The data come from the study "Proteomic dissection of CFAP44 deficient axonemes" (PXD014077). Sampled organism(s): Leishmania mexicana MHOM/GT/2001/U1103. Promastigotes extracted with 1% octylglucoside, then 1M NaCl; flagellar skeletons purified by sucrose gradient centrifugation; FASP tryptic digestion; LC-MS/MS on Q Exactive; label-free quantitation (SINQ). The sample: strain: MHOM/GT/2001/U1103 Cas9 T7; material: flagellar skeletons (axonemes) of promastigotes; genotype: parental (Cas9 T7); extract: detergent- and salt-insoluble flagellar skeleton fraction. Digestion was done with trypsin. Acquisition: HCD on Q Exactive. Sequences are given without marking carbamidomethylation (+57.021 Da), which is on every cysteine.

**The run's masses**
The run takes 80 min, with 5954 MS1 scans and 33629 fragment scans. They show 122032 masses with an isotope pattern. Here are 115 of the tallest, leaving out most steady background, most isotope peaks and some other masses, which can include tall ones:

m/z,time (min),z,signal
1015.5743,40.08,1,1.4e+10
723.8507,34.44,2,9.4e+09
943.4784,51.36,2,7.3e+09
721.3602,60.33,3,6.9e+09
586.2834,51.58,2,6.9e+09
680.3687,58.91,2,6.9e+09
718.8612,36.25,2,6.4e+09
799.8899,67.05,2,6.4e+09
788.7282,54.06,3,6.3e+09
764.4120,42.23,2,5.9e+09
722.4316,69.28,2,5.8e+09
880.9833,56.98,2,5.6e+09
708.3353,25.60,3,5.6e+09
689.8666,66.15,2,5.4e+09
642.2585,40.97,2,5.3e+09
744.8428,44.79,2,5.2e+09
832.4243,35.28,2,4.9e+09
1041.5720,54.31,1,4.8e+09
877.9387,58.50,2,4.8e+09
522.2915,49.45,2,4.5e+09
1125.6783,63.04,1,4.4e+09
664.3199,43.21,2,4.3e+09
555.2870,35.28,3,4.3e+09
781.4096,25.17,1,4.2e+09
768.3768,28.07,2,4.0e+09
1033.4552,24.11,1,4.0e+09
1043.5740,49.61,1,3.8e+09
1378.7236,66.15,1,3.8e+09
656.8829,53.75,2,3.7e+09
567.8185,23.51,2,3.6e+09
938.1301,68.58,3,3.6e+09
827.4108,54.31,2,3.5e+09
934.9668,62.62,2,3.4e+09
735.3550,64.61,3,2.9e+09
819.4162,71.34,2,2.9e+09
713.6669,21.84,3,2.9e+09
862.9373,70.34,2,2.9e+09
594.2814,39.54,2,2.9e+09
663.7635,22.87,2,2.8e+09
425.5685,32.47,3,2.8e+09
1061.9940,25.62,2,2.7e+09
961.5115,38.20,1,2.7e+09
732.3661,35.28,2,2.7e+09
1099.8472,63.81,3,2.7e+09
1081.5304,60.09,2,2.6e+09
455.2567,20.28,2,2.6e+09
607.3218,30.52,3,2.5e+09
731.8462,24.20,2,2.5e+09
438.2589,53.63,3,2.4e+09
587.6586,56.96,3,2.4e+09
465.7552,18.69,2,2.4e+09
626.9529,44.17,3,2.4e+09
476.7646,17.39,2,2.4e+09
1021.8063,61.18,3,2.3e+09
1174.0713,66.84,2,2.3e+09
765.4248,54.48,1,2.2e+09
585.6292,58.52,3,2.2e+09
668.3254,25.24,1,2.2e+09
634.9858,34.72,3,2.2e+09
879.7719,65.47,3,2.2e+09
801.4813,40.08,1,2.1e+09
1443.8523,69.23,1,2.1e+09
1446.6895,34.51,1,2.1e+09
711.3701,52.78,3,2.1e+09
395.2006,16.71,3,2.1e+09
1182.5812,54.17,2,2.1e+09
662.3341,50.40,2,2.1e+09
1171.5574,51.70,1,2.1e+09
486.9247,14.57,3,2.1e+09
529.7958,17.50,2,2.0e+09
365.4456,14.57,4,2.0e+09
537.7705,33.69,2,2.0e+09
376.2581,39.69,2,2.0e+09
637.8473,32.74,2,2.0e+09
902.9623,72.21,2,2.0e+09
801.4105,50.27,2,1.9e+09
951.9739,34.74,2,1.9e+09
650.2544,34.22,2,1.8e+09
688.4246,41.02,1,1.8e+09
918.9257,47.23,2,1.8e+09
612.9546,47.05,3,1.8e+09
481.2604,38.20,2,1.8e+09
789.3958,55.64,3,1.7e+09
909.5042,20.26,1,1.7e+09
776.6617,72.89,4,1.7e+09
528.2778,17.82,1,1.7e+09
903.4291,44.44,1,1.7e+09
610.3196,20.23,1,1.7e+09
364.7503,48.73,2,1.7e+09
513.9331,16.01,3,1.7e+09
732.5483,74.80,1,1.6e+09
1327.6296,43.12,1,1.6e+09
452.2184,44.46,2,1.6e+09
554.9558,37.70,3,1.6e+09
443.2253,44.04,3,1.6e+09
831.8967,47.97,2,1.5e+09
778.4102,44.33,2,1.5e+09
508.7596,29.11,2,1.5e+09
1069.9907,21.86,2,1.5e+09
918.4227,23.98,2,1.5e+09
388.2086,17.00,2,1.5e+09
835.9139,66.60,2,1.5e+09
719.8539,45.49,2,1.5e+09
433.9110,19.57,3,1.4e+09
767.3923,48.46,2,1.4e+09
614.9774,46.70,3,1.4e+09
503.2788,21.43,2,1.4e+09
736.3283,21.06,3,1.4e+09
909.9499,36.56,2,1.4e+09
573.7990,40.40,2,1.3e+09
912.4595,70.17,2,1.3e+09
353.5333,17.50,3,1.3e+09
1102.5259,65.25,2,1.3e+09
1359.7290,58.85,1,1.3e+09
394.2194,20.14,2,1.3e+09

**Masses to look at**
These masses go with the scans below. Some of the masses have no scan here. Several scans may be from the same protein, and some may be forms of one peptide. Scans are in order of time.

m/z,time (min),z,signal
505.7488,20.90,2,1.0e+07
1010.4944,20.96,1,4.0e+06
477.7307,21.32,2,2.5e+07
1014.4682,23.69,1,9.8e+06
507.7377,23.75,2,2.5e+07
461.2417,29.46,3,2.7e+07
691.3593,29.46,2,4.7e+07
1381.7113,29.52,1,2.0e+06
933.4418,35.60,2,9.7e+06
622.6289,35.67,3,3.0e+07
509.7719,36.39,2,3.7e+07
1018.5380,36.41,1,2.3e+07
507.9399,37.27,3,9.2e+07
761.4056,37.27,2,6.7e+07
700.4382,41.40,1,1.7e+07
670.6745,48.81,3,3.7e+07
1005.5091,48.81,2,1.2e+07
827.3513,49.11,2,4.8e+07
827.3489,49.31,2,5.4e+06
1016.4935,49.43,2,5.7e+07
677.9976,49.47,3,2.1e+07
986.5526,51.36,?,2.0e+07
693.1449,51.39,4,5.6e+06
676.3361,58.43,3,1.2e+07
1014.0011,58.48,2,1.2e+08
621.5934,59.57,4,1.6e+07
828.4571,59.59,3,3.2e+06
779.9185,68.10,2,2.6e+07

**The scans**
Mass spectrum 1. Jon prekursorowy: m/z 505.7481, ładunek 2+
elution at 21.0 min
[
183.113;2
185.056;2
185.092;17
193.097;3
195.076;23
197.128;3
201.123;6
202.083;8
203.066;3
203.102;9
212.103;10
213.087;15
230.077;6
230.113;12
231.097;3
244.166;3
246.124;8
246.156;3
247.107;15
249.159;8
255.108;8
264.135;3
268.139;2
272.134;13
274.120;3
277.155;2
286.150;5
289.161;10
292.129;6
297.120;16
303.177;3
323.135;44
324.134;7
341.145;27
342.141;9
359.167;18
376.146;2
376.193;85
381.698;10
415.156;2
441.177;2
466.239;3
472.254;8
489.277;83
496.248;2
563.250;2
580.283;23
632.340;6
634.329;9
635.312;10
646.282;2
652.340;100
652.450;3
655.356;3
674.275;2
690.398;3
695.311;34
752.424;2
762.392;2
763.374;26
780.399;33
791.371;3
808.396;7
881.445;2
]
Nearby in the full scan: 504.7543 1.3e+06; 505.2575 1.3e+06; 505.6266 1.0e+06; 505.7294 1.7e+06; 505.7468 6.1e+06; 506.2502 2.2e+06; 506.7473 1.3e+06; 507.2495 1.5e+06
Potential peptides: {"ETQYLSNR": "99%"}
Protein: EFHB C-terminal EF-hand domain-containing protein (LMXM_36_3330, E9ATB2)
Assigned peaks: [(183.113, "internal-LS-H2O"), (201.123, "internal-LS"), (202.083, "internal-SN"), (203.102, "a2"), (212.103, "internal-TQ-H2O"), (213.087, "b2-H2O"), (230.113, "internal-TQ"), (231.097, "b2"), (249.159, "internal-YL-CO"), (264.135, "internal-QY-CO"), (272.134, "y2-NH3"), (277.155, "internal-YL"), (289.161, "y2"), (292.129, "internal-QY"), (341.145, "b3-H2O"), (359.167, "y3-NH3"), (376.193, "y3"), (381.698, "y6-H2O++"), (472.254, "y4-NH3"), (489.277, "y4"), (634.329, "y5-H2O"), (652.340, "y5"), (762.392, "y6-H2O"), (763.374, "y6-NH3"), (780.399, "y6"), (881.445, "y7")]

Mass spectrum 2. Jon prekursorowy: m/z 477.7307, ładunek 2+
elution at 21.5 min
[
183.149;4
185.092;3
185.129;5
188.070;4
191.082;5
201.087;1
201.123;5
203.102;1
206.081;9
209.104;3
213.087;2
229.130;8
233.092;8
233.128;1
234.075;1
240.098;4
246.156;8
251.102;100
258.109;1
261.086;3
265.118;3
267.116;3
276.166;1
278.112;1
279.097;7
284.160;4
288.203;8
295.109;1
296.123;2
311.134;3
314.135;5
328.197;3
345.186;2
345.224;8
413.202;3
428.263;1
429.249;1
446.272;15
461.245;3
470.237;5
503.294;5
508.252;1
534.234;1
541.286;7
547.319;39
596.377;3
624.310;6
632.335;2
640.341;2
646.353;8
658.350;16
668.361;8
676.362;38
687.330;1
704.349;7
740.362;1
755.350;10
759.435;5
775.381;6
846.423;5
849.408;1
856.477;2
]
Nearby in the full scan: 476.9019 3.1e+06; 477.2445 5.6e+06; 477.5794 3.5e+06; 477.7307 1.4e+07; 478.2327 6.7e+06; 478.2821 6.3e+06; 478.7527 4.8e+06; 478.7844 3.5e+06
Potential peptides: {"DYETTVAR": "99%"}
Protein: EFHB C-terminal EF-hand domain-containing protein (LMXM_36_3330, E9ATB2)
Assigned peaks: [(185.092, "internal-TT-H2O"), (201.123, "internal-TV"), (203.102, "internal-TT"), (229.130, "y2-NH3"), (246.156, "y2"), (251.102, "a2"), (261.086, "b2-H2O"), (279.097, "b2"), (328.197, "y3-NH3"), (345.224, "y3"), (428.263, "y4-H2O"), (429.249, "y4-NH3"), (446.272, "y4"), (547.319, "y5"), (658.350, "y6-H2O"), (676.362, "y6")]

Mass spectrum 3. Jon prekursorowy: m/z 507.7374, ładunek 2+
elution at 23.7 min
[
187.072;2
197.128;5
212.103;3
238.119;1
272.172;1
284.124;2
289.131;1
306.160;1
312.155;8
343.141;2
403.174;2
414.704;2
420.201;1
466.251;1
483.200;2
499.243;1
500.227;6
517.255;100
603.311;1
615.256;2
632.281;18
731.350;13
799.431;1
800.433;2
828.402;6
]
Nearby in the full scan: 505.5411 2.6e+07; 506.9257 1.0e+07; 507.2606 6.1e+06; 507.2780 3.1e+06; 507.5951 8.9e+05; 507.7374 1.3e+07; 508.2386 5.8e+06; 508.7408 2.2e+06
Potential peptides: {"DAPVDPNMR": "99%"}
Protein: EFHB C-terminal EF-hand domain-containing protein (LMXM_36_3330, E9ATB2)
Assigned peaks: [(187.072, "b2"), (197.128, "internal-PV"), (212.103, "internal-PN"), (284.124, "b3"), (289.131, "y2-NH3"), (306.160, "y2"), (312.155, "internal-PVD"), (343.141, "internal-PNM"), (403.174, "y3-NH3"), (414.704, "y7++"), (420.201, "y3"), (499.243, "y4-H2O"), (500.227, "y4-NH3"), (517.255, "y4"), (615.256, "y5-NH3"), (632.281, "y5"), (731.350, "y6"), (828.402, "y7")]

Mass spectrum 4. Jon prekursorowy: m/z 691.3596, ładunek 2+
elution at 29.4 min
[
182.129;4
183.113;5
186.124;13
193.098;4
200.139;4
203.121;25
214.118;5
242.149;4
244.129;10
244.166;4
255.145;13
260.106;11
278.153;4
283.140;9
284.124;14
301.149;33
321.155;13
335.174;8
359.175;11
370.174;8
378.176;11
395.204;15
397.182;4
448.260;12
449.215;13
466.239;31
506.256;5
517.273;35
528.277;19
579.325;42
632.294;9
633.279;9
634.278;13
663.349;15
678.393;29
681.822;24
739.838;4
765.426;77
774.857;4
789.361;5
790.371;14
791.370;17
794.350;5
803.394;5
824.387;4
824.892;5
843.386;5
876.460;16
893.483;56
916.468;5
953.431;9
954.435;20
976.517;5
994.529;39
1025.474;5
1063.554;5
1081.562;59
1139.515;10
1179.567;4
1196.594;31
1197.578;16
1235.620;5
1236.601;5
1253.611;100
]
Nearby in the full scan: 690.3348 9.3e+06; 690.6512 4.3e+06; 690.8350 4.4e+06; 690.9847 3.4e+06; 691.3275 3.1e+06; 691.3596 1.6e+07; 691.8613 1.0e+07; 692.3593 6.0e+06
Potential peptides: {"KGDSTQSVLAGYR": "99%"}
Protein: EFHB C-terminal EF-hand domain-containing protein (LMXM_36_3330, E9ATB2)
Assigned peaks: [(186.124, "b2"), (242.149, "internal-LAG"), (283.140, "b3-H2O"), (284.124, "b3-NH3"), (301.149, "b3"), (321.155, "y2-NH3"), (370.174, "b4-H2O"), (378.176, "y3-NH3"), (395.204, "y3"), (449.215, "y4-NH3"), (466.239, "y4"), (579.325, "y5"), (678.393, "y6"), (765.426, "y7"), (803.394, "b8"), (876.460, "y8-NH3"), (893.483, "y8"), (916.468, "b9"), (976.517, "y9-H2O"), (994.529, "y9"), (1063.554, "y10-H2O"), (1081.562, "y10"), (1179.567, "y11-NH3"), (1196.594, "y11"), (1253.611, "y12")]

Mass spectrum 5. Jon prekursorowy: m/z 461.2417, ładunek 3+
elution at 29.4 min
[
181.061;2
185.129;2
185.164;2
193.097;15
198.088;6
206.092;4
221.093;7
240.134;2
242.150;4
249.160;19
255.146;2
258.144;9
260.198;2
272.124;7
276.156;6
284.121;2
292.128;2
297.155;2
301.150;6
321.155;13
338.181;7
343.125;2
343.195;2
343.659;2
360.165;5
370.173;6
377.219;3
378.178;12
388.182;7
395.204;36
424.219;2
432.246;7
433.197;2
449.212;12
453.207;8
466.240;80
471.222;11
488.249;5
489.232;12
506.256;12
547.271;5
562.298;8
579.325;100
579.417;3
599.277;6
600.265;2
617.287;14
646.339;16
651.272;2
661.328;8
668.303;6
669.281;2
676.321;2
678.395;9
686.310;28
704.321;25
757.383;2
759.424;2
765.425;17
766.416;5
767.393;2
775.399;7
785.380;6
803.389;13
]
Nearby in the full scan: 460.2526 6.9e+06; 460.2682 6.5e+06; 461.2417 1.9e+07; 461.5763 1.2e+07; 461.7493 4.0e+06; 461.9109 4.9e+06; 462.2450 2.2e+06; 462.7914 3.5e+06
The same neutral mass as scan 4, in a different charge state and at about the same time. The peaks in common include that scan's b3, b8, y3, y4, y5, y6 and y7.
Potential peptides: {"KGDSTQSVLAGYR": "99%"}
Protein: EFHB C-terminal EF-hand domain-containing protein (LMXM_36_3330, E9ATB2)
Assigned peaks: [(185.129, "internal-LA"), (193.097, "internal-GY-CO"), (221.093, "internal-GY"), (242.150, "internal-LAG"), (284.121, "b3-NH3"), (292.128, "internal-AGY"), (301.150, "b3"), (321.155, "y2-NH3"), (338.181, "y2"), (343.659, "b7-H2O++"), (370.173, "b4-H2O"), (378.178, "y3-NH3"), (388.182, "b4"), (395.204, "y3"), (449.212, "y4-NH3"), (466.240, "y4"), (471.222, "b5-H2O"), (489.232, "b5"), (562.298, "y5-NH3"), (579.325, "y5"), (599.277, "b6-H2O"), (600.265, "b6-NH3"), (617.287, "b6"), (676.321, "a7"), (678.395, "y6"), (686.310, "b7-H2O"), (704.321, "b7"), (765.425, "y7"), (775.399, "a8"), (785.380, "b8-H2O"), (803.389, "b8")]
Probably mixed in: YIVDGVEK/2 at m/z 461.75, with y2 276.156, y4 432.246, y5 547.271, y6 646.339, y7 759.424

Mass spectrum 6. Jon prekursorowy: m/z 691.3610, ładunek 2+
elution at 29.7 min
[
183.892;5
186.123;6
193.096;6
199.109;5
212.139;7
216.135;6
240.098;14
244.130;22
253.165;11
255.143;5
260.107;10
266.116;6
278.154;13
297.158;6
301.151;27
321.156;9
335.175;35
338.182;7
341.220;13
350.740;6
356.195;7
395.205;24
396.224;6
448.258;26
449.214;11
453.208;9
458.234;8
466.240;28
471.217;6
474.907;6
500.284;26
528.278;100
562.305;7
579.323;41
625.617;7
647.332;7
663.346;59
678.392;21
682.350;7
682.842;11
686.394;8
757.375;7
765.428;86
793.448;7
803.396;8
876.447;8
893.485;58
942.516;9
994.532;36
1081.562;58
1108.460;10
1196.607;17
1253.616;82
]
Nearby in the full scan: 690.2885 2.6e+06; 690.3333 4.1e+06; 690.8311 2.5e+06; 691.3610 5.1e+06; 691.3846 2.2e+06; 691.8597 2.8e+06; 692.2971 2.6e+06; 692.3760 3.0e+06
Same precursor as scan 4 and at about the same time. The peaks in common include scan 4's y5, y6, y7, y8, y9, y10, y11 and y12.
Potential peptides: {"KGDSTQSVLAGYR": "99%"}
Protein: EFHB C-terminal EF-hand domain-containing protein (LMXM_36_3330, E9ATB2)
Assigned peaks: [(186.123, "b2"), (301.151, "b3"), (321.156, "y2-NH3"), (338.182, "y2"), (341.220, "internal-VLAG"), (395.205, "y3"), (449.214, "y4-NH3"), (466.240, "y4"), (471.217, "b5-H2O"), (562.305, "y5-NH3"), (579.323, "y5"), (678.392, "y6"), (682.350, "p-H2O++"), (682.842, "p-NH3++"), (765.428, "y7"), (803.396, "b8"), (876.447, "y8-NH3"), (893.485, "y8"), (994.532, "y9"), (1081.562, "y10"), (1196.607, "y11"), (1253.616, "y12")]

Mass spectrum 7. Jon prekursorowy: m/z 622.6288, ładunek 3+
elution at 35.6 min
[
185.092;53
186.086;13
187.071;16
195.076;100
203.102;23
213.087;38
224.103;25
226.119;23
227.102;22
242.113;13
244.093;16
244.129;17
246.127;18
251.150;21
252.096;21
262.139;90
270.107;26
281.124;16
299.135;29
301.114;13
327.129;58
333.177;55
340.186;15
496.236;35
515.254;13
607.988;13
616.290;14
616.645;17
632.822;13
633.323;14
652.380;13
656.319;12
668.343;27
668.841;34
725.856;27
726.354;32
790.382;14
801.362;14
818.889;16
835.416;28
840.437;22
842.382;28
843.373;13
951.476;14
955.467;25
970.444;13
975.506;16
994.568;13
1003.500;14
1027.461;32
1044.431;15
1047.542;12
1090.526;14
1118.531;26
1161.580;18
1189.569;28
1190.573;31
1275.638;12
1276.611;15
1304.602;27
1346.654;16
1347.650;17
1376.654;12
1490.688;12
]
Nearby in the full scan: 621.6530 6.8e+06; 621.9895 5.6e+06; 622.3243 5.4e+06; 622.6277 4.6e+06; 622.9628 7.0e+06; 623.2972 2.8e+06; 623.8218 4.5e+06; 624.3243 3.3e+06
Potential peptides: {"ETGGADACLRPEIYADK": "90%"}
Protein: EFHB C-terminal EF-hand domain-containing protein (LMXM_36_3330, E9ATB2)
Assigned peaks: [(186.086, "internal-GGA"), (203.102, "a2"), (213.087, "b2-H2O"), (244.093, "internal-GAD"), (244.129, "y2-H2O"), (262.139, "y2"), (270.107, "b3-H2O"), (301.114, "internal-GGAD"), (327.129, "b4-H2O"), (333.177, "y3"), (340.186, "internal-PEI"), (496.236, "y4"), (632.822, "y10++"), (633.323, "y10++ iso1"), (668.343, "y11++"), (668.841, "y11++ iso1"), (725.856, "y12++"), (726.354, "y12++ iso1"), (835.416, "y7")]

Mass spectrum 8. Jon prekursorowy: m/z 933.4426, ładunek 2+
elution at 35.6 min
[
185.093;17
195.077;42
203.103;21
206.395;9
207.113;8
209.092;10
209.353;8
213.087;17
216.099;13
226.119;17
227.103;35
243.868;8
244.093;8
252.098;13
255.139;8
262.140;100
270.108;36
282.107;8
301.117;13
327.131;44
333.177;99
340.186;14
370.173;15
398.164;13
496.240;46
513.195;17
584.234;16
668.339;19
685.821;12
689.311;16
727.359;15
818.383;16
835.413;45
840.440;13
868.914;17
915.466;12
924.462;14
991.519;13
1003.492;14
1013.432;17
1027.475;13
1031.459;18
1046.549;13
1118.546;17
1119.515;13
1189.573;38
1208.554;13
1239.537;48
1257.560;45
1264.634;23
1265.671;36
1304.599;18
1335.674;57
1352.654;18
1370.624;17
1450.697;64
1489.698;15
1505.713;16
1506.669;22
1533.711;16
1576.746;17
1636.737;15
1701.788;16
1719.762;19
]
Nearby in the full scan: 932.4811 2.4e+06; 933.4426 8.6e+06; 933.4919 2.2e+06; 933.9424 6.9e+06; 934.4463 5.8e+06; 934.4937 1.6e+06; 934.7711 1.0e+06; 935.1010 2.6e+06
The same neutral mass as scan 7, in a different charge state and at about the same time. Recurring here: scan 7's y2, y3, y4, y7 and y11++.
Potential peptides: {"ETGGADACLRPEIYADK": "99%"}
Protein: EFHB C-terminal EF-hand domain-containing protein (LMXM_36_3330, E9ATB2)
Assigned peaks: [(203.103, "a2"), (209.092, "internal-PE-H2O"), (213.087, "b2-H2O"), (216.099, "internal-TGG"), (227.103, "internal-PE"), (244.093, "internal-GAD"), (262.140, "y2"), (270.108, "b3-H2O"), (301.117, "internal-GGAD"), (327.131, "b4-H2O"), (333.177, "y3"), (340.186, "internal-PEI"), (398.164, "b5-H2O"), (496.240, "y4"), (513.195, "b6-H2O"), (584.234, "b7-H2O"), (668.339, "y11++"), (685.821, "b13++"), (689.311, "internal-PEIYAD"), (835.413, "y7"), (868.914, "y16++"), (991.519, "y8"), (1031.459, "b10"), (1239.537, "b12-H2O"), (1257.560, "b12"), (1264.634, "y10"), (1335.674, "y11"), (1370.624, "b13"), (1450.697, "y12"), (1505.713, "a14"), (1533.711, "b14"), (1719.762, "b16")]

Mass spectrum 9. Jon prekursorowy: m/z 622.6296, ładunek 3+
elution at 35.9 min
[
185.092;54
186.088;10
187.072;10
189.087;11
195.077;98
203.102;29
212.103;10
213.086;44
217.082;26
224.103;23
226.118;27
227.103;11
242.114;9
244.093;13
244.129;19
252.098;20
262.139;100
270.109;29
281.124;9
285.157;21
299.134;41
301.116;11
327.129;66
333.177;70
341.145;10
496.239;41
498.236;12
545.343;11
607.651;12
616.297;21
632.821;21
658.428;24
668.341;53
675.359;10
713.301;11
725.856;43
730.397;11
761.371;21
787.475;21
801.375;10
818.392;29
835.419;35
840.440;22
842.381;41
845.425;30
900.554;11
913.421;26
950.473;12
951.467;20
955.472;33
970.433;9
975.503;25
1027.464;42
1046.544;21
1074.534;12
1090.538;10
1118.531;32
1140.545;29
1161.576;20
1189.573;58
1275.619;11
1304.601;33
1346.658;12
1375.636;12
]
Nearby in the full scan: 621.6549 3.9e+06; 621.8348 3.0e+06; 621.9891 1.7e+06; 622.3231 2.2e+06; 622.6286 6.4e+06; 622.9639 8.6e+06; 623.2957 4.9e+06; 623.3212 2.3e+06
Same precursor as scan 7 and at about the same time. The peaks in common include that scan's y2, y3, y4, y7, y10++, y11++ and y12++.
Potential peptides: {"ETGGADACLRPEIYADK": "99%"}
Protein: EFHB C-terminal EF-hand domain-containing protein (LMXM_36_3330, E9ATB2)
Assigned peaks: [(186.088, "internal-GGA"), (203.102, "a2"), (213.086, "b2-H2O"), (244.093, "internal-GAD"), (244.129, "y2-H2O"), (262.139, "y2"), (270.109, "b3-H2O"), (301.116, "internal-GGAD"), (327.129, "b4-H2O"), (333.177, "y3"), (496.239, "y4"), (632.821, "y10++"), (668.341, "y11++"), (725.856, "y12++"), (761.371, "y13++"), (818.392, "y15++"), (835.419, "y7")]

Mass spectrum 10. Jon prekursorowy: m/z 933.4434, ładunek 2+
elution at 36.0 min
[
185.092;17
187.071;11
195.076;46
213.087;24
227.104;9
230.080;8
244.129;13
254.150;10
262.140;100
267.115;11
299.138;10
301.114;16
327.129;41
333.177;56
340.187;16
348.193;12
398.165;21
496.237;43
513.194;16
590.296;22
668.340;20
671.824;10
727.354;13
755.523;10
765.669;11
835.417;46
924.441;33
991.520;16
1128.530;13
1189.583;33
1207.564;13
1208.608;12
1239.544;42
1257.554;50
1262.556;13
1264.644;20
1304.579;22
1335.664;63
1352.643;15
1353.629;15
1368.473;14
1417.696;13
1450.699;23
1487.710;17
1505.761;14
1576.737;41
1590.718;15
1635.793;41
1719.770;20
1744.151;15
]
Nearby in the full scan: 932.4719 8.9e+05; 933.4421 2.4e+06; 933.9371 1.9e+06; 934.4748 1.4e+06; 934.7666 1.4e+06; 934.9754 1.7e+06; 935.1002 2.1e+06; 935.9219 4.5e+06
Same precursor as scan 8 and at about the same time. Shared peaks include that scan's y3, y4, y7, y8, y10, y11, y11++ and y12.
Potential peptides: {"ETGGADACLRPEIYADK": "99%"}
Protein: EFHB C-terminal EF-hand domain-containing protein (LMXM_36_3330, E9ATB2)
Assigned peaks: [(187.071, "internal-AD"), (213.087, "b2-H2O"), (227.104, "internal-PE"), (244.129, "y2-H2O"), (262.140, "y2"), (301.114, "internal-GGAD"), (327.129, "b4-H2O"), (333.177, "y3"), (340.187, "internal-PEI"), (348.193, "internal-IYA"), (398.165, "b5-H2O"), (496.237, "y4"), (513.194, "b6-H2O"), (668.340, "y11++"), (835.417, "y7"), (924.441, "p-H2O++"), (991.520, "y8"), (1128.530, "b11"), (1239.544, "b12-H2O"), (1257.554, "b12"), (1264.644, "y10"), (1335.664, "y11"), (1352.643, "b13-H2O"), (1353.629, "b13-NH3"), (1450.699, "y12"), (1635.793, "y15"), (1719.770, "b16")]

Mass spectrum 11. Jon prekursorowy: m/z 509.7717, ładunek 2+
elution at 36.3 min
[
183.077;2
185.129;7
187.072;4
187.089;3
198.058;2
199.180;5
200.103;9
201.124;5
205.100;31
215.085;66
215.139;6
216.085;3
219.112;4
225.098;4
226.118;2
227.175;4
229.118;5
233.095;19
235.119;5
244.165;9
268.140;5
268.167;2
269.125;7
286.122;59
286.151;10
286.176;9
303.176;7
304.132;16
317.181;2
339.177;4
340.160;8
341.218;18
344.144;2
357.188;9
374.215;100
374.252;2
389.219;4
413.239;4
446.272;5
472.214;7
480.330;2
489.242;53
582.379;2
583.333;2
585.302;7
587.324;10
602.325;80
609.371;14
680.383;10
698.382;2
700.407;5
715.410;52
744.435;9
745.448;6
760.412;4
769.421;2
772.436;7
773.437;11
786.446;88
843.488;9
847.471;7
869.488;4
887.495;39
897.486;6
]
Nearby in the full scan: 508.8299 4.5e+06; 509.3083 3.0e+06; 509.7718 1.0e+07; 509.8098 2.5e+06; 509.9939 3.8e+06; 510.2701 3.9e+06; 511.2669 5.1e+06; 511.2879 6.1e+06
Potential peptides: {"MTALLDAQR": "99%"}
Protein: EFHB C-terminal EF-hand domain-containing protein (LMXM_36_3330, E9ATB2)
Assigned peaks: [(185.129, "internal-AL"), (187.072, "internal-DA"), (199.180, "internal-LL-CO"), (200.103, "internal-AQ"), (201.124, "internal-LD-CO"), (205.100, "a2"), (215.085, "b2-H2O"), (227.175, "internal-LL"), (229.118, "internal-LD"), (233.095, "b2"), (268.167, "internal-TAL-H2O"), (286.122, "b3-H2O"), (286.151, "y2-NH3"), (286.176, "internal-TAL"), (303.176, "y2"), (304.132, "b3"), (357.188, "y3-NH3"), (374.215, "y3"), (413.239, "internal-ALLD"), (472.214, "y4-NH3"), (489.242, "y4"), (585.302, "y5-NH3"), (602.325, "y5"), (698.382, "y6-NH3"), (715.410, "y6"), (769.421, "y7-NH3"), (786.446, "y7"), (869.488, "y8-H2O"), (887.495, "y8")]

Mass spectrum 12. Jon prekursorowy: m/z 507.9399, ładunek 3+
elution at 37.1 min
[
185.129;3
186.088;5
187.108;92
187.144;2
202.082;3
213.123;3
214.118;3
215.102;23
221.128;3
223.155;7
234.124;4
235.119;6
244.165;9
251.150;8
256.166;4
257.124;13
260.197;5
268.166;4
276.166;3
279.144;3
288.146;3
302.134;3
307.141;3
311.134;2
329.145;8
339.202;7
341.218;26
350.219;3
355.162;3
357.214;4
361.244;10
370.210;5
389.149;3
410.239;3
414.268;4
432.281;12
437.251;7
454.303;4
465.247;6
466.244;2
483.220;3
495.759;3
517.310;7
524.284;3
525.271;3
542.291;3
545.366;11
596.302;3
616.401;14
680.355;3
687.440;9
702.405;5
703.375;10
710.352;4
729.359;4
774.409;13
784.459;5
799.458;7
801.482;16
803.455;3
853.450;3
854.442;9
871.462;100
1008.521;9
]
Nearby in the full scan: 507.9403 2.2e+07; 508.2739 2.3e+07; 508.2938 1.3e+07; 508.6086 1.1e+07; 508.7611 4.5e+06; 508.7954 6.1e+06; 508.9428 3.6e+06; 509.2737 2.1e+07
Potential peptides: {"SVDVLHPAGEQLTR": "99%"}
Protein: EFHB C-terminal EF-hand domain-containing protein (LMXM_36_3330, E9ATB2)
Assigned peaks: [(187.108, "b2"), (215.102, "internal-VD"), (223.155, "internal-LH-CO"), (235.119, "internal-HP"), (251.150, "internal-LH"), (276.166, "y2"), (302.134, "b3"), (350.219, "internal-VLH"), (355.162, "internal-PAGE"), (465.247, "internal-DVLH"), (483.220, "internal-PAGEQ"), (495.759, "y9-H2O++"), (517.310, "y4"), (596.302, "internal-PAGEQL"), (703.375, "y6"), (774.409, "y7"), (853.450, "y8-H2O"), (854.442, "y8-NH3"), (871.462, "y8"), (1008.521, "y9")]

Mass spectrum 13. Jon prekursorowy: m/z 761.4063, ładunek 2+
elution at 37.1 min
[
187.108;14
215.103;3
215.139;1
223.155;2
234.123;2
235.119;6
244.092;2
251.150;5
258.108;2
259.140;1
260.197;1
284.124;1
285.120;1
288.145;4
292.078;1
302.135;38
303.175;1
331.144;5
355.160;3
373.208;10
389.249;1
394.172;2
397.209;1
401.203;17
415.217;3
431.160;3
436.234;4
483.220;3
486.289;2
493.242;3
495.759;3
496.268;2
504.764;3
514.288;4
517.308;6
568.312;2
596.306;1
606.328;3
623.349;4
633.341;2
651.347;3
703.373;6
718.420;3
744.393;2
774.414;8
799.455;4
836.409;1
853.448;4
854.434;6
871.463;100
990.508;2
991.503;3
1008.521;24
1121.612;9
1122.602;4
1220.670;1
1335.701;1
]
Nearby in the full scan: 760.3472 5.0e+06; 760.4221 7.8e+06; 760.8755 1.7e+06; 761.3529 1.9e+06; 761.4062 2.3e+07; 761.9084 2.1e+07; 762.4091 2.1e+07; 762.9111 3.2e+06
The same neutral mass as scan 12, in a different charge state and at about the same time. Shared peaks include scan 12's b2, b3, y4, y6, y7, y8 and y9.
Potential peptides: {"SVDVLHPAGEQLTR": "99%"}
Protein: EFHB C-terminal EF-hand domain-containing protein (LMXM_36_3330, E9ATB2)
Assigned peaks: [(187.108, "b2"), (215.103, "internal-VD"), (215.139, "internal-LT"), (223.155, "internal-LH-CO"), (235.119, "internal-HP"), (251.150, "internal-LH"), (258.108, "internal-EQ"), (259.140, "y2-NH3"), (284.124, "b3-H2O"), (302.135, "b3"), (355.160, "internal-PAGE"), (373.208, "a4"), (389.249, "y3"), (401.203, "b4"), (436.234, "y8++"), (483.220, "internal-PAGEQ"), (486.289, "a5"), (495.759, "y9-H2O++"), (504.764, "y9++"), (514.288, "b5"), (517.308, "y4"), (596.306, "internal-PAGEQL"), (623.349, "a6"), (633.341, "b6-H2O"), (651.347, "b6"), (703.373, "y6"), (774.414, "y7"), (853.448, "y8-H2O"), (854.434, "y8-NH3"), (871.463, "y8"), (990.508, "y9-H2O"), (991.503, "y9-NH3"), (1008.521, "y9"), (1121.612, "y10"), (1220.670, "y11"), (1335.701, "y12")]

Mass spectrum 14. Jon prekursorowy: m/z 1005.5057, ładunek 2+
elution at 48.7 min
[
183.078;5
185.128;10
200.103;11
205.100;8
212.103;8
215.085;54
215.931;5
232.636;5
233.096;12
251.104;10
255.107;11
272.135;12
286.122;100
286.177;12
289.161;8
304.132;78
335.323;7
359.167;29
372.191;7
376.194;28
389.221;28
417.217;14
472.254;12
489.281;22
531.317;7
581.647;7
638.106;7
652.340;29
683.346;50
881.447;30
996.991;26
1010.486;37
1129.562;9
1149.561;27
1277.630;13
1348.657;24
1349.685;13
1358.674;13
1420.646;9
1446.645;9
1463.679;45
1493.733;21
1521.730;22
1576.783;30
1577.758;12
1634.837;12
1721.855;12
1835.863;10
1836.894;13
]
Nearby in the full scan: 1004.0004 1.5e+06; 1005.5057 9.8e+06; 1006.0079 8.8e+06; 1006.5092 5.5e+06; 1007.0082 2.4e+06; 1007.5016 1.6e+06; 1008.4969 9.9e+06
Compared with scan 1, the neutral mass is about 999.52 Da heavier. Shared peaks include scan 1's y2, y3, y4, y5 and y7.
Potential peptides: {"MTALLDAQRETQYLSNR": "99%"}
Protein: EFHB C-terminal EF-hand domain-containing protein (LMXM_36_3330, E9ATB2)
Assigned peaks: [(185.128, "internal-AL"), (200.103, "internal-AQ"), (205.100, "a2"), (215.085, "b2-H2O"), (233.096, "b2"), (272.135, "y2-NH3"), (286.122, "b3-H2O"), (286.177, "internal-TAL"), (289.161, "y2"), (304.132, "b3"), (359.167, "y3-NH3"), (376.194, "y3"), (389.221, "a4"), (417.217, "b4"), (472.254, "y4-NH3"), (489.281, "y4"), (652.340, "y5"), (683.346, "y11++"), (881.447, "y7"), (996.991, "p-NH3++"), (1010.486, "y8"), (1129.562, "b10"), (1149.561, "y9-NH3"), (1277.630, "y10-NH3"), (1348.657, "y11-NH3"), (1358.674, "b12"), (1463.679, "y12-NH3"), (1493.733, "a13"), (1521.730, "b13"), (1576.783, "y13-NH3"), (1634.837, "b14"), (1721.855, "b15")]

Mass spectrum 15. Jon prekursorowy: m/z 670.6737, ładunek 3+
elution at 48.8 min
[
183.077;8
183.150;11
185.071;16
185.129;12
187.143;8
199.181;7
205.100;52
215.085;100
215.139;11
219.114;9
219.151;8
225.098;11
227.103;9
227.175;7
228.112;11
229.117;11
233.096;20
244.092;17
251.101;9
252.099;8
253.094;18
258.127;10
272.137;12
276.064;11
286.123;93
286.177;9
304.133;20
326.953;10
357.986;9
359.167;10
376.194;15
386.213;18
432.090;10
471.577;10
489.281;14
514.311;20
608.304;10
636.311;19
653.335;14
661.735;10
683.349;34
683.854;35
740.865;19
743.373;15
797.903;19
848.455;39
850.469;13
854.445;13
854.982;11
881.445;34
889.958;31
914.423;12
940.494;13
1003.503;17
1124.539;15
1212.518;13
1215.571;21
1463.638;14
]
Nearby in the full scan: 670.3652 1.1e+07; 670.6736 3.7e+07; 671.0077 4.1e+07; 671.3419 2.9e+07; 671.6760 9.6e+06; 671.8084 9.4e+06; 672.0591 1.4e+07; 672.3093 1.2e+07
Same neutral mass as scan 14, at another charge and at about the same time. Recurring here: that scan's b2, b3, y3, y4, y7 and y11++.
Potential peptides: {"MTALLDAQRETQYLSNR": "90%"}
Protein: EFHB C-terminal EF-hand domain-containing protein (LMXM_36_3330, E9ATB2)
Assigned peaks: [(185.129, "internal-AL"), (199.181, "internal-LL-CO"), (205.100, "a2"), (215.085, "b2-H2O"), (227.175, "internal-LL"), (229.117, "internal-LD"), (233.096, "b2"), (272.137, "y2-NH3"), (286.123, "b3-H2O"), (286.177, "internal-TAL"), (304.133, "b3"), (359.167, "y3-NH3"), (376.194, "y3"), (489.281, "y4"), (683.349, "y11++"), (683.854, "y11++ iso1"), (740.865, "y12++"), (881.445, "y7")]

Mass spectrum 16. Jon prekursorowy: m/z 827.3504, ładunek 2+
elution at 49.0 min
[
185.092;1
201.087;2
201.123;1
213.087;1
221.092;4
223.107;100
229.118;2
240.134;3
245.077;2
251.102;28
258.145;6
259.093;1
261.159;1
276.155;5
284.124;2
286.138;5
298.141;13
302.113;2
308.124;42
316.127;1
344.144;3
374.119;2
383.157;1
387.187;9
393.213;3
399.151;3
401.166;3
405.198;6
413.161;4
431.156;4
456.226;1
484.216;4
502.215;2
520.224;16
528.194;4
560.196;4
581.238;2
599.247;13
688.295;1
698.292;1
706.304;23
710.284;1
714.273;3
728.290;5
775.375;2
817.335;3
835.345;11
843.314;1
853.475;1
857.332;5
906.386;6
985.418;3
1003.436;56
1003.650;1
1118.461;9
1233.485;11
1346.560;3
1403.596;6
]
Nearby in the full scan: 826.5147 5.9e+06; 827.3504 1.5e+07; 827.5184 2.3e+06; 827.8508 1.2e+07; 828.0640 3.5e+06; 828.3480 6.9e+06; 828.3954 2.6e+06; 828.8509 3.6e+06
Potential peptides: {"SYGLDDPAEWDEEK": "99%"}
Protein: EFHB C-terminal EF-hand domain-containing protein (LMXM_36_3330, E9ATB2)
Assigned peaks: [(185.092, "internal-DP-CO"), (201.087, "internal-AE"), (201.123, "internal-LD-CO"), (213.087, "internal-DP"), (221.092, "internal-YG"), (223.107, "a2"), (229.118, "internal-LD"), (245.077, "internal-DE"), (251.102, "b2"), (258.145, "y2-H2O"), (259.093, "internal-EE"), (276.155, "y2"), (284.124, "internal-DPA"), (286.138, "internal-GLD"), (298.141, "internal-PAE"), (302.113, "internal-WD"), (308.124, "b3"), (316.127, "internal-EW"), (344.144, "internal-LDD"), (374.119, "internal-DEE"), (387.187, "y3-H2O"), (399.151, "internal-DDPA"), (401.166, "internal-GLDD"), (405.198, "y3"), (431.156, "internal-EWD"), (484.216, "internal-PAEW"), (502.215, "y4-H2O"), (520.224, "y4"), (560.196, "internal-EWDE"), (599.247, "internal-PAEWD"), (688.295, "y5-H2O"), (706.304, "y5"), (728.290, "internal-PAEWDE"), (817.335, "y6-H2O"), (835.345, "y6"), (906.386, "y7"), (985.418, "y8-H2O"), (1003.436, "y8"), (1118.461, "y9"), (1233.485, "y10"), (1403.596, "y12")]

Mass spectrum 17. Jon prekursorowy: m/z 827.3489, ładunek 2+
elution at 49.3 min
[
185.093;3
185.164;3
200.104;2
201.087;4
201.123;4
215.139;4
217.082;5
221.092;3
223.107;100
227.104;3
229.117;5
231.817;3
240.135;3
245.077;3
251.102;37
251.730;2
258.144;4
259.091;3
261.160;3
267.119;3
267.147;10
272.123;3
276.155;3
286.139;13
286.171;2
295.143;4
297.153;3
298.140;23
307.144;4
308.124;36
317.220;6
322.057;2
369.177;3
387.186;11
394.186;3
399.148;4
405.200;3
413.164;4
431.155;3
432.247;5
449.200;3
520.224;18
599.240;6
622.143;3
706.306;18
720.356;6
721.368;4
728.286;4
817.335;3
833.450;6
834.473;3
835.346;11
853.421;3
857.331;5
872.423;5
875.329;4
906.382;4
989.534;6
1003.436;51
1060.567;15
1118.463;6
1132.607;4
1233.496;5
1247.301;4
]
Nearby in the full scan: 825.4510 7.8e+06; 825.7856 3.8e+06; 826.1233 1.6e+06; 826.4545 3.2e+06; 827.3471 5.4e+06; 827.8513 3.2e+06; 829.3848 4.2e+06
Same precursor as scan 16 and at about the same time. The peaks in common include that scan's y3, y4, y5, y6, y7, y8, y9 and y10.
Potential peptides: {"SYGLDDPAEWDEEK": "99%"}
Protein: EFHB C-terminal EF-hand domain-containing protein (LMXM_36_3330, E9ATB2)
Assigned peaks: [(201.087, "internal-AE"), (201.123, "internal-LD-CO"), (217.082, "internal-DE-CO"), (221.092, "internal-YG"), (223.107, "a2"), (229.117, "internal-LD"), (245.077, "internal-DE"), (251.102, "b2"), (258.144, "y2-H2O"), (259.091, "internal-EE"), (276.155, "y2"), (286.139, "internal-GLD"), (298.140, "internal-PAE"), (308.124, "b3"), (387.186, "y3-H2O"), (399.148, "internal-DDPA"), (405.200, "y3"), (413.164, "internal-DPAE"), (431.155, "internal-EWD"), (449.200, "internal-YGLD"), (520.224, "y4"), (706.306, "y5"), (728.286, "internal-PAEWDE"), (817.335, "y6-H2O"), (835.346, "y6"), (906.382, "y7"), (1003.436, "y8"), (1118.463, "y9"), (1233.496, "y10")]

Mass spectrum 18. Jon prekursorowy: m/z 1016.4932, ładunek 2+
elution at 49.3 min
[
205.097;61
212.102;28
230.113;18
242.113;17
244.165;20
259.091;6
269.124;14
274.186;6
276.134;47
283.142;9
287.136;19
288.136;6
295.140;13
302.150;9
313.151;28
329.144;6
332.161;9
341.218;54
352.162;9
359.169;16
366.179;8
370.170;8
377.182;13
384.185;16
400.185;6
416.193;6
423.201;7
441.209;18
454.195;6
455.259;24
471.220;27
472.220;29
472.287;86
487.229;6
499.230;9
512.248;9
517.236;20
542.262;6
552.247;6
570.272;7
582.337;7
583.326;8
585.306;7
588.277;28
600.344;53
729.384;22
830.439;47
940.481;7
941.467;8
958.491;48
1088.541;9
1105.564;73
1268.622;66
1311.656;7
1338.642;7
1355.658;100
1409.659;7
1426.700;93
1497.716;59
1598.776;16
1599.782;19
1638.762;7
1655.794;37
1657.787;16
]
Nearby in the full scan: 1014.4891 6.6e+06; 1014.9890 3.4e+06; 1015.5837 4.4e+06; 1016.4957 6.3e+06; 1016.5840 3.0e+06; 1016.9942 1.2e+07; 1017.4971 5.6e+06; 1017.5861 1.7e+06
Potential peptides: {"FGATGTAASYFQTEQPTVR": "99%"}
Protein: EFHB C-terminal EF-hand domain-containing protein (LMXM_36_3330, E9ATB2)
Assigned peaks: [(205.097, "b2"), (212.102, "internal-QT-H2O"), (230.113, "internal-QT"), (274.186, "y2"), (276.134, "b3"), (287.136, "internal-GATG"), (359.169, "b4-H2O"), (377.182, "b4"), (416.193, "b5-H2O"), (455.259, "y4-NH3"), (472.287, "y4"), (517.236, "b6-H2O"), (582.337, "y5-H2O"), (583.326, "y5-NH3"), (588.277, "b7-H2O"), (600.344, "y5"), (729.384, "y6"), (830.439, "y7"), (940.481, "y8-H2O"), (941.467, "y8-NH3"), (958.491, "y8"), (1088.541, "y9-NH3"), (1105.564, "y9"), (1268.622, "y10"), (1338.642, "y11-NH3"), (1355.658, "y11"), (1409.659, "y12-NH3"), (1426.700, "y12"), (1497.716, "y13"), (1598.776, "y14"), (1599.782, "y14 iso1"), (1638.762, "y15-NH3"), (1655.794, "y15")]

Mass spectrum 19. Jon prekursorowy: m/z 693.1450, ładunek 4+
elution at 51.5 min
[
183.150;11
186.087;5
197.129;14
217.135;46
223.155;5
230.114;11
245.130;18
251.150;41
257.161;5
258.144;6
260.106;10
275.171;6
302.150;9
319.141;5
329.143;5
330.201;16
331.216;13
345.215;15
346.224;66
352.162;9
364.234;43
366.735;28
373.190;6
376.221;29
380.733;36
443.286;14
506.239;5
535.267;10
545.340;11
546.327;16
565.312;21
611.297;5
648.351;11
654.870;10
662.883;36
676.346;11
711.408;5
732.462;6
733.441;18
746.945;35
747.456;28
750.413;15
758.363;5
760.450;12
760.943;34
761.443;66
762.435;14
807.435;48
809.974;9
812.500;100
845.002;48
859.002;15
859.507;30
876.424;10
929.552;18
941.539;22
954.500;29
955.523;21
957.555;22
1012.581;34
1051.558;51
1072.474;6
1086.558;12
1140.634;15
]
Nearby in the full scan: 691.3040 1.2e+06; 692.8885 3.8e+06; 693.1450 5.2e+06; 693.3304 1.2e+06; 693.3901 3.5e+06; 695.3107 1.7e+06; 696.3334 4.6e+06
Potential peptides: {"RKPLGHAPVPRDPVPVPFGGFGITQK via the M+2 peak": "90%"}
Protein: EFHB C-terminal EF-hand domain-containing protein (LMXM_36_3330, E9ATB2)
Assigned peaks: [(257.161, "y2-H2O"), (258.144, "y2-NH3"), (275.171, "y2"), (302.150, "internal-PFG"), (319.141, "internal-GGFG"), (345.215, "b6++"), (376.221, "y3"), (380.733, "b7++"), (506.239, "internal-PFGGF"), (546.327, "y5"), (565.312, "internal-PVPRD"), (662.883, "b12++"), (711.408, "b13++"), (732.462, "a7"), (750.413, "y7"), (760.450, "b7"), (760.943, "b14++"), (761.443, "b14++ iso1"), (807.435, "y8"), (859.002, "b16++"), (859.507, "b16++ iso1"), (954.500, "y9"), (1051.558, "y10")]

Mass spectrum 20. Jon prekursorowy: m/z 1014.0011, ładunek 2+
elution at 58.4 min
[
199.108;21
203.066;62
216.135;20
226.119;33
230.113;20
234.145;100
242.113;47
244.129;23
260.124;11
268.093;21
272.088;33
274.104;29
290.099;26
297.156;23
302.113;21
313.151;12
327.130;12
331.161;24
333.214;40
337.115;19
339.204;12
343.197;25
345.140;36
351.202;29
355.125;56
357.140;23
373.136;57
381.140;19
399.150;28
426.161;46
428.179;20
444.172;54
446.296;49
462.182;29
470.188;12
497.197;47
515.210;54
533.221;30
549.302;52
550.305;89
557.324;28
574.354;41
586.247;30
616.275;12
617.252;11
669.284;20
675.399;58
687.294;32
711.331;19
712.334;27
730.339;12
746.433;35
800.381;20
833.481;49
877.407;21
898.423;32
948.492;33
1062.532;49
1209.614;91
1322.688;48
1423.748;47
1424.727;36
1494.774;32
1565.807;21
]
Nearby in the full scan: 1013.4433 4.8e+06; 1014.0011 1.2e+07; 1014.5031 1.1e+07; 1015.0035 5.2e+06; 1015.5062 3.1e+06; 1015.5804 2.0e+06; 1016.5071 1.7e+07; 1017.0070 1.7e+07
Potential peptides: {"SDSTAAATLFNDSATQLVSK": "99%"}
Protein: EFHB C-terminal EF-hand domain-containing protein (LMXM_36_3330, E9ATB2)
Assigned peaks: [(203.066, "b2"), (216.135, "y2-H2O"), (226.119, "internal-TAA-H2O"), (230.113, "internal-TQ"), (234.145, "y2"), (242.113, "internal-STA-H2O"), (244.129, "internal-TAA"), (260.124, "internal-STA"), (272.088, "b3-H2O"), (274.104, "internal-DSA"), (290.099, "b3"), (331.161, "internal-STAA"), (333.214, "y3"), (343.197, "internal-TQL"), (373.136, "b4-H2O"), (444.172, "b5-H2O"), (446.296, "y4"), (462.182, "b5"), (515.210, "b6-H2O"), (533.221, "b6"), (557.324, "y5-NH3"), (574.354, "y5"), (586.247, "b7-H2O"), (675.399, "y6"), (687.294, "b8-H2O"), (746.433, "y7"), (800.381, "b9-H2O"), (833.481, "y8"), (948.492, "y9"), (1062.532, "y10"), (1209.614, "y11"), (1322.688, "y12"), (1423.748, "y13"), (1494.774, "y14"), (1565.807, "y15")]

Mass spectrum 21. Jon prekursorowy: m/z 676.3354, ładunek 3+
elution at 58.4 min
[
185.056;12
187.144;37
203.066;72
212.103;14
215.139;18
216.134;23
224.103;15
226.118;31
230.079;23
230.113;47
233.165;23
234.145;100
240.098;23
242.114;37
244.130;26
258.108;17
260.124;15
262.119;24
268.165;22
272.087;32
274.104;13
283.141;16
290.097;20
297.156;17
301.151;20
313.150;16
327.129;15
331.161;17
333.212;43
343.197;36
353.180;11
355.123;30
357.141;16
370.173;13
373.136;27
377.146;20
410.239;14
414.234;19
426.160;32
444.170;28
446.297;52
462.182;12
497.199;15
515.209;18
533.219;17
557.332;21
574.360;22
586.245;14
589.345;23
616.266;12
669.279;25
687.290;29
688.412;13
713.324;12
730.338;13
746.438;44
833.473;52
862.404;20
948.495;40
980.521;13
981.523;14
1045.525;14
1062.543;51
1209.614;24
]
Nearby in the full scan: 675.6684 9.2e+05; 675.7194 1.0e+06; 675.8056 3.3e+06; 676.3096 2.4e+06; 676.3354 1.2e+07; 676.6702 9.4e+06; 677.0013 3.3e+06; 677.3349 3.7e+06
Same neutral mass as scan 20, in a different charge state and at about the same time. Shared peaks include that scan's y3, y4, y5, y7, y8, y9, y10 and y11.
Potential peptides: {"SDSTAAATLFNDSATQLVSK": "99%"}
Protein: EFHB C-terminal EF-hand domain-containing protein (LMXM_36_3330, E9ATB2)
Assigned peaks: [(185.056, "b2-H2O"), (203.066, "b2"), (212.103, "internal-TQ-H2O"), (215.139, "y4-NH3++"), (216.134, "y2-H2O"), (226.118, "internal-TAA-H2O"), (230.079, "internal-ND"), (230.113, "internal-TQ"), (234.145, "y2"), (242.114, "internal-STA-H2O"), (244.130, "internal-TAA"), (260.124, "internal-STA"), (262.119, "internal-FN"), (272.087, "b3-H2O"), (274.104, "internal-DSA"), (283.141, "internal-ATQ-H2O"), (290.097, "b3"), (301.151, "internal-ATQ"), (331.161, "internal-STAA"), (333.212, "y3"), (343.197, "internal-TQL"), (373.136, "b4-H2O"), (377.146, "internal-FND"), (414.234, "internal-ATQL"), (444.170, "b5-H2O"), (446.297, "y4"), (462.182, "b5"), (515.209, "b6-H2O"), (533.219, "b6"), (557.332, "y5-NH3"), (574.360, "y5"), (586.245, "b7-H2O"), (687.290, "b8-H2O"), (746.438, "y7"), (833.473, "y8"), (948.495, "y9"), (1045.525, "y10-NH3"), (1062.543, "y10"), (1209.614, "y11")]

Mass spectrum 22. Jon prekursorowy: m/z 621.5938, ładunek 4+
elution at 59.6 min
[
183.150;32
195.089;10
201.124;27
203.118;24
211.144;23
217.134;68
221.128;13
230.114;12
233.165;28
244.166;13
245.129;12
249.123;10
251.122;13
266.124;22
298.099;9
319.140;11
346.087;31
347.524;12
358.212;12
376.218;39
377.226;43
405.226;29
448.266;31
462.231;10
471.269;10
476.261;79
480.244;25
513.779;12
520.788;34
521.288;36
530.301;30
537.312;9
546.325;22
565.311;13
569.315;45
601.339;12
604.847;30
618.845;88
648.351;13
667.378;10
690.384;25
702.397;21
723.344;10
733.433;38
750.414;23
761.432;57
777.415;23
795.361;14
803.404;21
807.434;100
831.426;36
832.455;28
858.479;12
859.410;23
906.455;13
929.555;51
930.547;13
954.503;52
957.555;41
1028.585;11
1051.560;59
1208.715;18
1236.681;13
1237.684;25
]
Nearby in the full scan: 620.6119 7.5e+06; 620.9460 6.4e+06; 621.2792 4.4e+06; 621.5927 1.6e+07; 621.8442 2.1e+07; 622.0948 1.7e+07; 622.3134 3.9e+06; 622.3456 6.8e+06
Potential peptides: {"PLGHAPVPRDPVPVPFGGFGITQK": "99%"}
Protein: EFHB C-terminal EF-hand domain-containing protein (LMXM_36_3330, E9ATB2)
Assigned peaks: [(183.150, "a2"), (195.089, "internal-GH"), (203.118, "b4++"), (211.144, "b2"), (217.134, "internal-PF-CO"), (230.114, "internal-TQ"), (245.129, "internal-PF"), (266.124, "internal-GHA"), (319.140, "internal-GGFG"), (347.524, "b10+++"), (358.212, "y3-H2O"), (376.218, "y3"), (377.226, "a4"), (405.226, "b4"), (448.266, "a5"), (476.261, "b5"), (520.788, "b10++"), (521.288, "b10++ iso1"), (546.325, "y5"), (565.311, "internal-PVPRD"), (569.315, "b11++"), (618.845, "b12++"), (667.378, "b13++"), (750.414, "y7"), (807.434, "y8"), (858.479, "b17-H2O++"), (954.503, "y9"), (1051.560, "y10"), (1236.681, "b12")]

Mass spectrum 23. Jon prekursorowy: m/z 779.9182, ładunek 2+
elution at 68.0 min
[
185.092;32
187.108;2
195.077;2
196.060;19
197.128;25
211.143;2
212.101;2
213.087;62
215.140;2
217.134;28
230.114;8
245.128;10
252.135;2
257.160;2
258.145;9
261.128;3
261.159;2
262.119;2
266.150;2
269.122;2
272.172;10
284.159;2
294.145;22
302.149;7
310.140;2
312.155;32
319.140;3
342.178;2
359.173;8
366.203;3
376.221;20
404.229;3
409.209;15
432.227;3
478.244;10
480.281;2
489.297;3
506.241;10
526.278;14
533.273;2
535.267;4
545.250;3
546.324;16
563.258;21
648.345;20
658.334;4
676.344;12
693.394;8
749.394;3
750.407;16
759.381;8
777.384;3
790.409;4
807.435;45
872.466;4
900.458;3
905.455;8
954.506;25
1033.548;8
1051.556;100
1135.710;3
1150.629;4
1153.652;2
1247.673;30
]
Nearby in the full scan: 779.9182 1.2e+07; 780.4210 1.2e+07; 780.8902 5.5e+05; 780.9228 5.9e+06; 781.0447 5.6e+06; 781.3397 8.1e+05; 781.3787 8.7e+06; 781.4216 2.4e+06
Compared with scan 22, the neutral mass is about 924.52 Da lighter. The peaks in common include that scan's y3, y5, y7, y8, y9 and y10. Moved by the same mass: scan 22's b12 to 312.155 (b3 here).
Potential peptides: {"DPVPVPFGGFGITQK": "99%"}
Protein: EFHB C-terminal EF-hand domain-containing protein (LMXM_36_3330, E9ATB2)
Assigned peaks: [(185.092, "a2"), (195.077, "b2-H2O"), (197.128, "internal-PV"), (212.101, "internal-TQ-H2O"), (213.087, "b2"), (215.140, "internal-IT"), (217.134, "internal-PF-CO"), (230.114, "internal-TQ"), (245.128, "internal-PF"), (257.160, "y2-H2O"), (258.145, "y2-NH3"), (262.119, "internal-FGG"), (284.159, "a3"), (294.145, "b3-H2O"), (302.149, "internal-PFG"), (312.155, "b3"), (319.140, "internal-GGFG"), (359.173, "internal-PFGG"), (376.221, "y3"), (404.229, "y8++"), (409.209, "b4"), (489.297, "y4"), (506.241, "internal-PFGGF"), (526.278, "y10++"), (546.324, "y5"), (563.258, "internal-PFGGFG"), (693.394, "y6"), (750.407, "y7"), (790.409, "y8-NH3"), (807.435, "y8"), (954.506, "y9"), (1033.548, "y10-H2O"), (1051.556, "y10"), (1150.629, "y11"), (1247.673, "y12")]

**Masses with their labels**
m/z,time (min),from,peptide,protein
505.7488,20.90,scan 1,ETQYLSNR,EFHB C-terminal EF-hand domain-containing protein (E9ATB2)
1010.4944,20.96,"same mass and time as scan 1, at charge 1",ETQYLSNR,EFHB C-terminal EF-hand domain-containing protein (E9ATB2)
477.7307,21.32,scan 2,DYETTVAR,EFHB C-terminal EF-hand domain-containing protein (E9ATB2)
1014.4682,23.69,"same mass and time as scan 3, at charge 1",DAPVDPNMR,EFHB C-terminal EF-hand domain-containing protein (E9ATB2)
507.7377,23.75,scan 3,DAPVDPNMR,EFHB C-terminal EF-hand domain-containing protein (E9ATB2)
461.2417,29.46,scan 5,KGDSTQSVLAGYR,EFHB C-terminal EF-hand domain-containing protein (E9ATB2)
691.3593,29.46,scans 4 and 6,KGDSTQSVLAGYR,EFHB C-terminal EF-hand domain-containing protein (E9ATB2)
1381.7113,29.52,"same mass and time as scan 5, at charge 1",KGDSTQSVLAGYR,EFHB C-terminal EF-hand domain-containing protein (E9ATB2)
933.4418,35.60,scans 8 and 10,ETGGADACLRPEIYADK,EFHB C-terminal EF-hand domain-containing protein (E9ATB2)
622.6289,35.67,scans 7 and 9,ETGGADACLRPEIYADK,EFHB C-terminal EF-hand domain-containing protein (E9ATB2)
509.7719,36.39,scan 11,MTALLDAQR,EFHB C-terminal EF-hand domain-containing protein (E9ATB2)
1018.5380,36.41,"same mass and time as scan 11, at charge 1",MTALLDAQR,EFHB C-terminal EF-hand domain-containing protein (E9ATB2)
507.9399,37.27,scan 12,SVDVLHPAGEQLTR,EFHB C-terminal EF-hand domain-containing protein (E9ATB2)
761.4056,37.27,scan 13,SVDVLHPAGEQLTR,EFHB C-terminal EF-hand domain-containing protein (E9ATB2)
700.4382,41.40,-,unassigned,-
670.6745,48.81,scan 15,MTALLDAQRETQYLSNR,EFHB C-terminal EF-hand domain-containing protein (E9ATB2)
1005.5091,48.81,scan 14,MTALLDAQRETQYLSNR,EFHB C-terminal EF-hand domain-containing protein (E9ATB2)
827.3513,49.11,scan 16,SYGLDDPAEWDEEK,EFHB C-terminal EF-hand domain-containing protein (E9ATB2)
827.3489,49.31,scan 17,SYGLDDPAEWDEEK,EFHB C-terminal EF-hand domain-containing protein (E9ATB2)
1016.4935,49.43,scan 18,FGATGTAASYFQTEQPTVR,EFHB C-terminal EF-hand domain-containing protein (E9ATB2)
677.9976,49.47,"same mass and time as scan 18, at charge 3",FGATGTAASYFQTEQPTVR,EFHB C-terminal EF-hand domain-containing protein (E9ATB2)
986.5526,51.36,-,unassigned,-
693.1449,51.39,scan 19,RKPLGHAPVPRDPVPVPFGGFGITQK via the M+2 peak,EFHB C-terminal EF-hand domain-containing protein (E9ATB2)
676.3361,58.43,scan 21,SDSTAAATLFNDSATQLVSK,EFHB C-terminal EF-hand domain-containing protein (E9ATB2)
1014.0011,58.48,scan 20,SDSTAAATLFNDSATQLVSK,EFHB C-terminal EF-hand domain-containing protein (E9ATB2)
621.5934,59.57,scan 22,PLGHAPVPRDPVPVPFGGFGITQK,EFHB C-terminal EF-hand domain-containing protein (E9ATB2)
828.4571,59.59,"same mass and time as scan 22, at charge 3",PLGHAPVPRDPVPVPFGGFGITQK,EFHB C-terminal EF-hand domain-containing protein (E9ATB2)
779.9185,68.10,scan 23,DPVPVPFGGFGITQK,EFHB C-terminal EF-hand domain-containing protein (E9ATB2)

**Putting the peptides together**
- Scans 1, 2, 3, 4, 5, 6, 7, 8, 9, 10, 11, 12, 13, 14, 15, 16, 17, 18, 19, 20, 21, 22 and 23: 14 peptides of EFHB C-terminal EF-hand domain-containing protein (LMXM_36_3330, E9ATB2). These scans cover residues 72-80, 87-173, 196-215, 219-226, 233-246 and 253-271 of its 408 residues.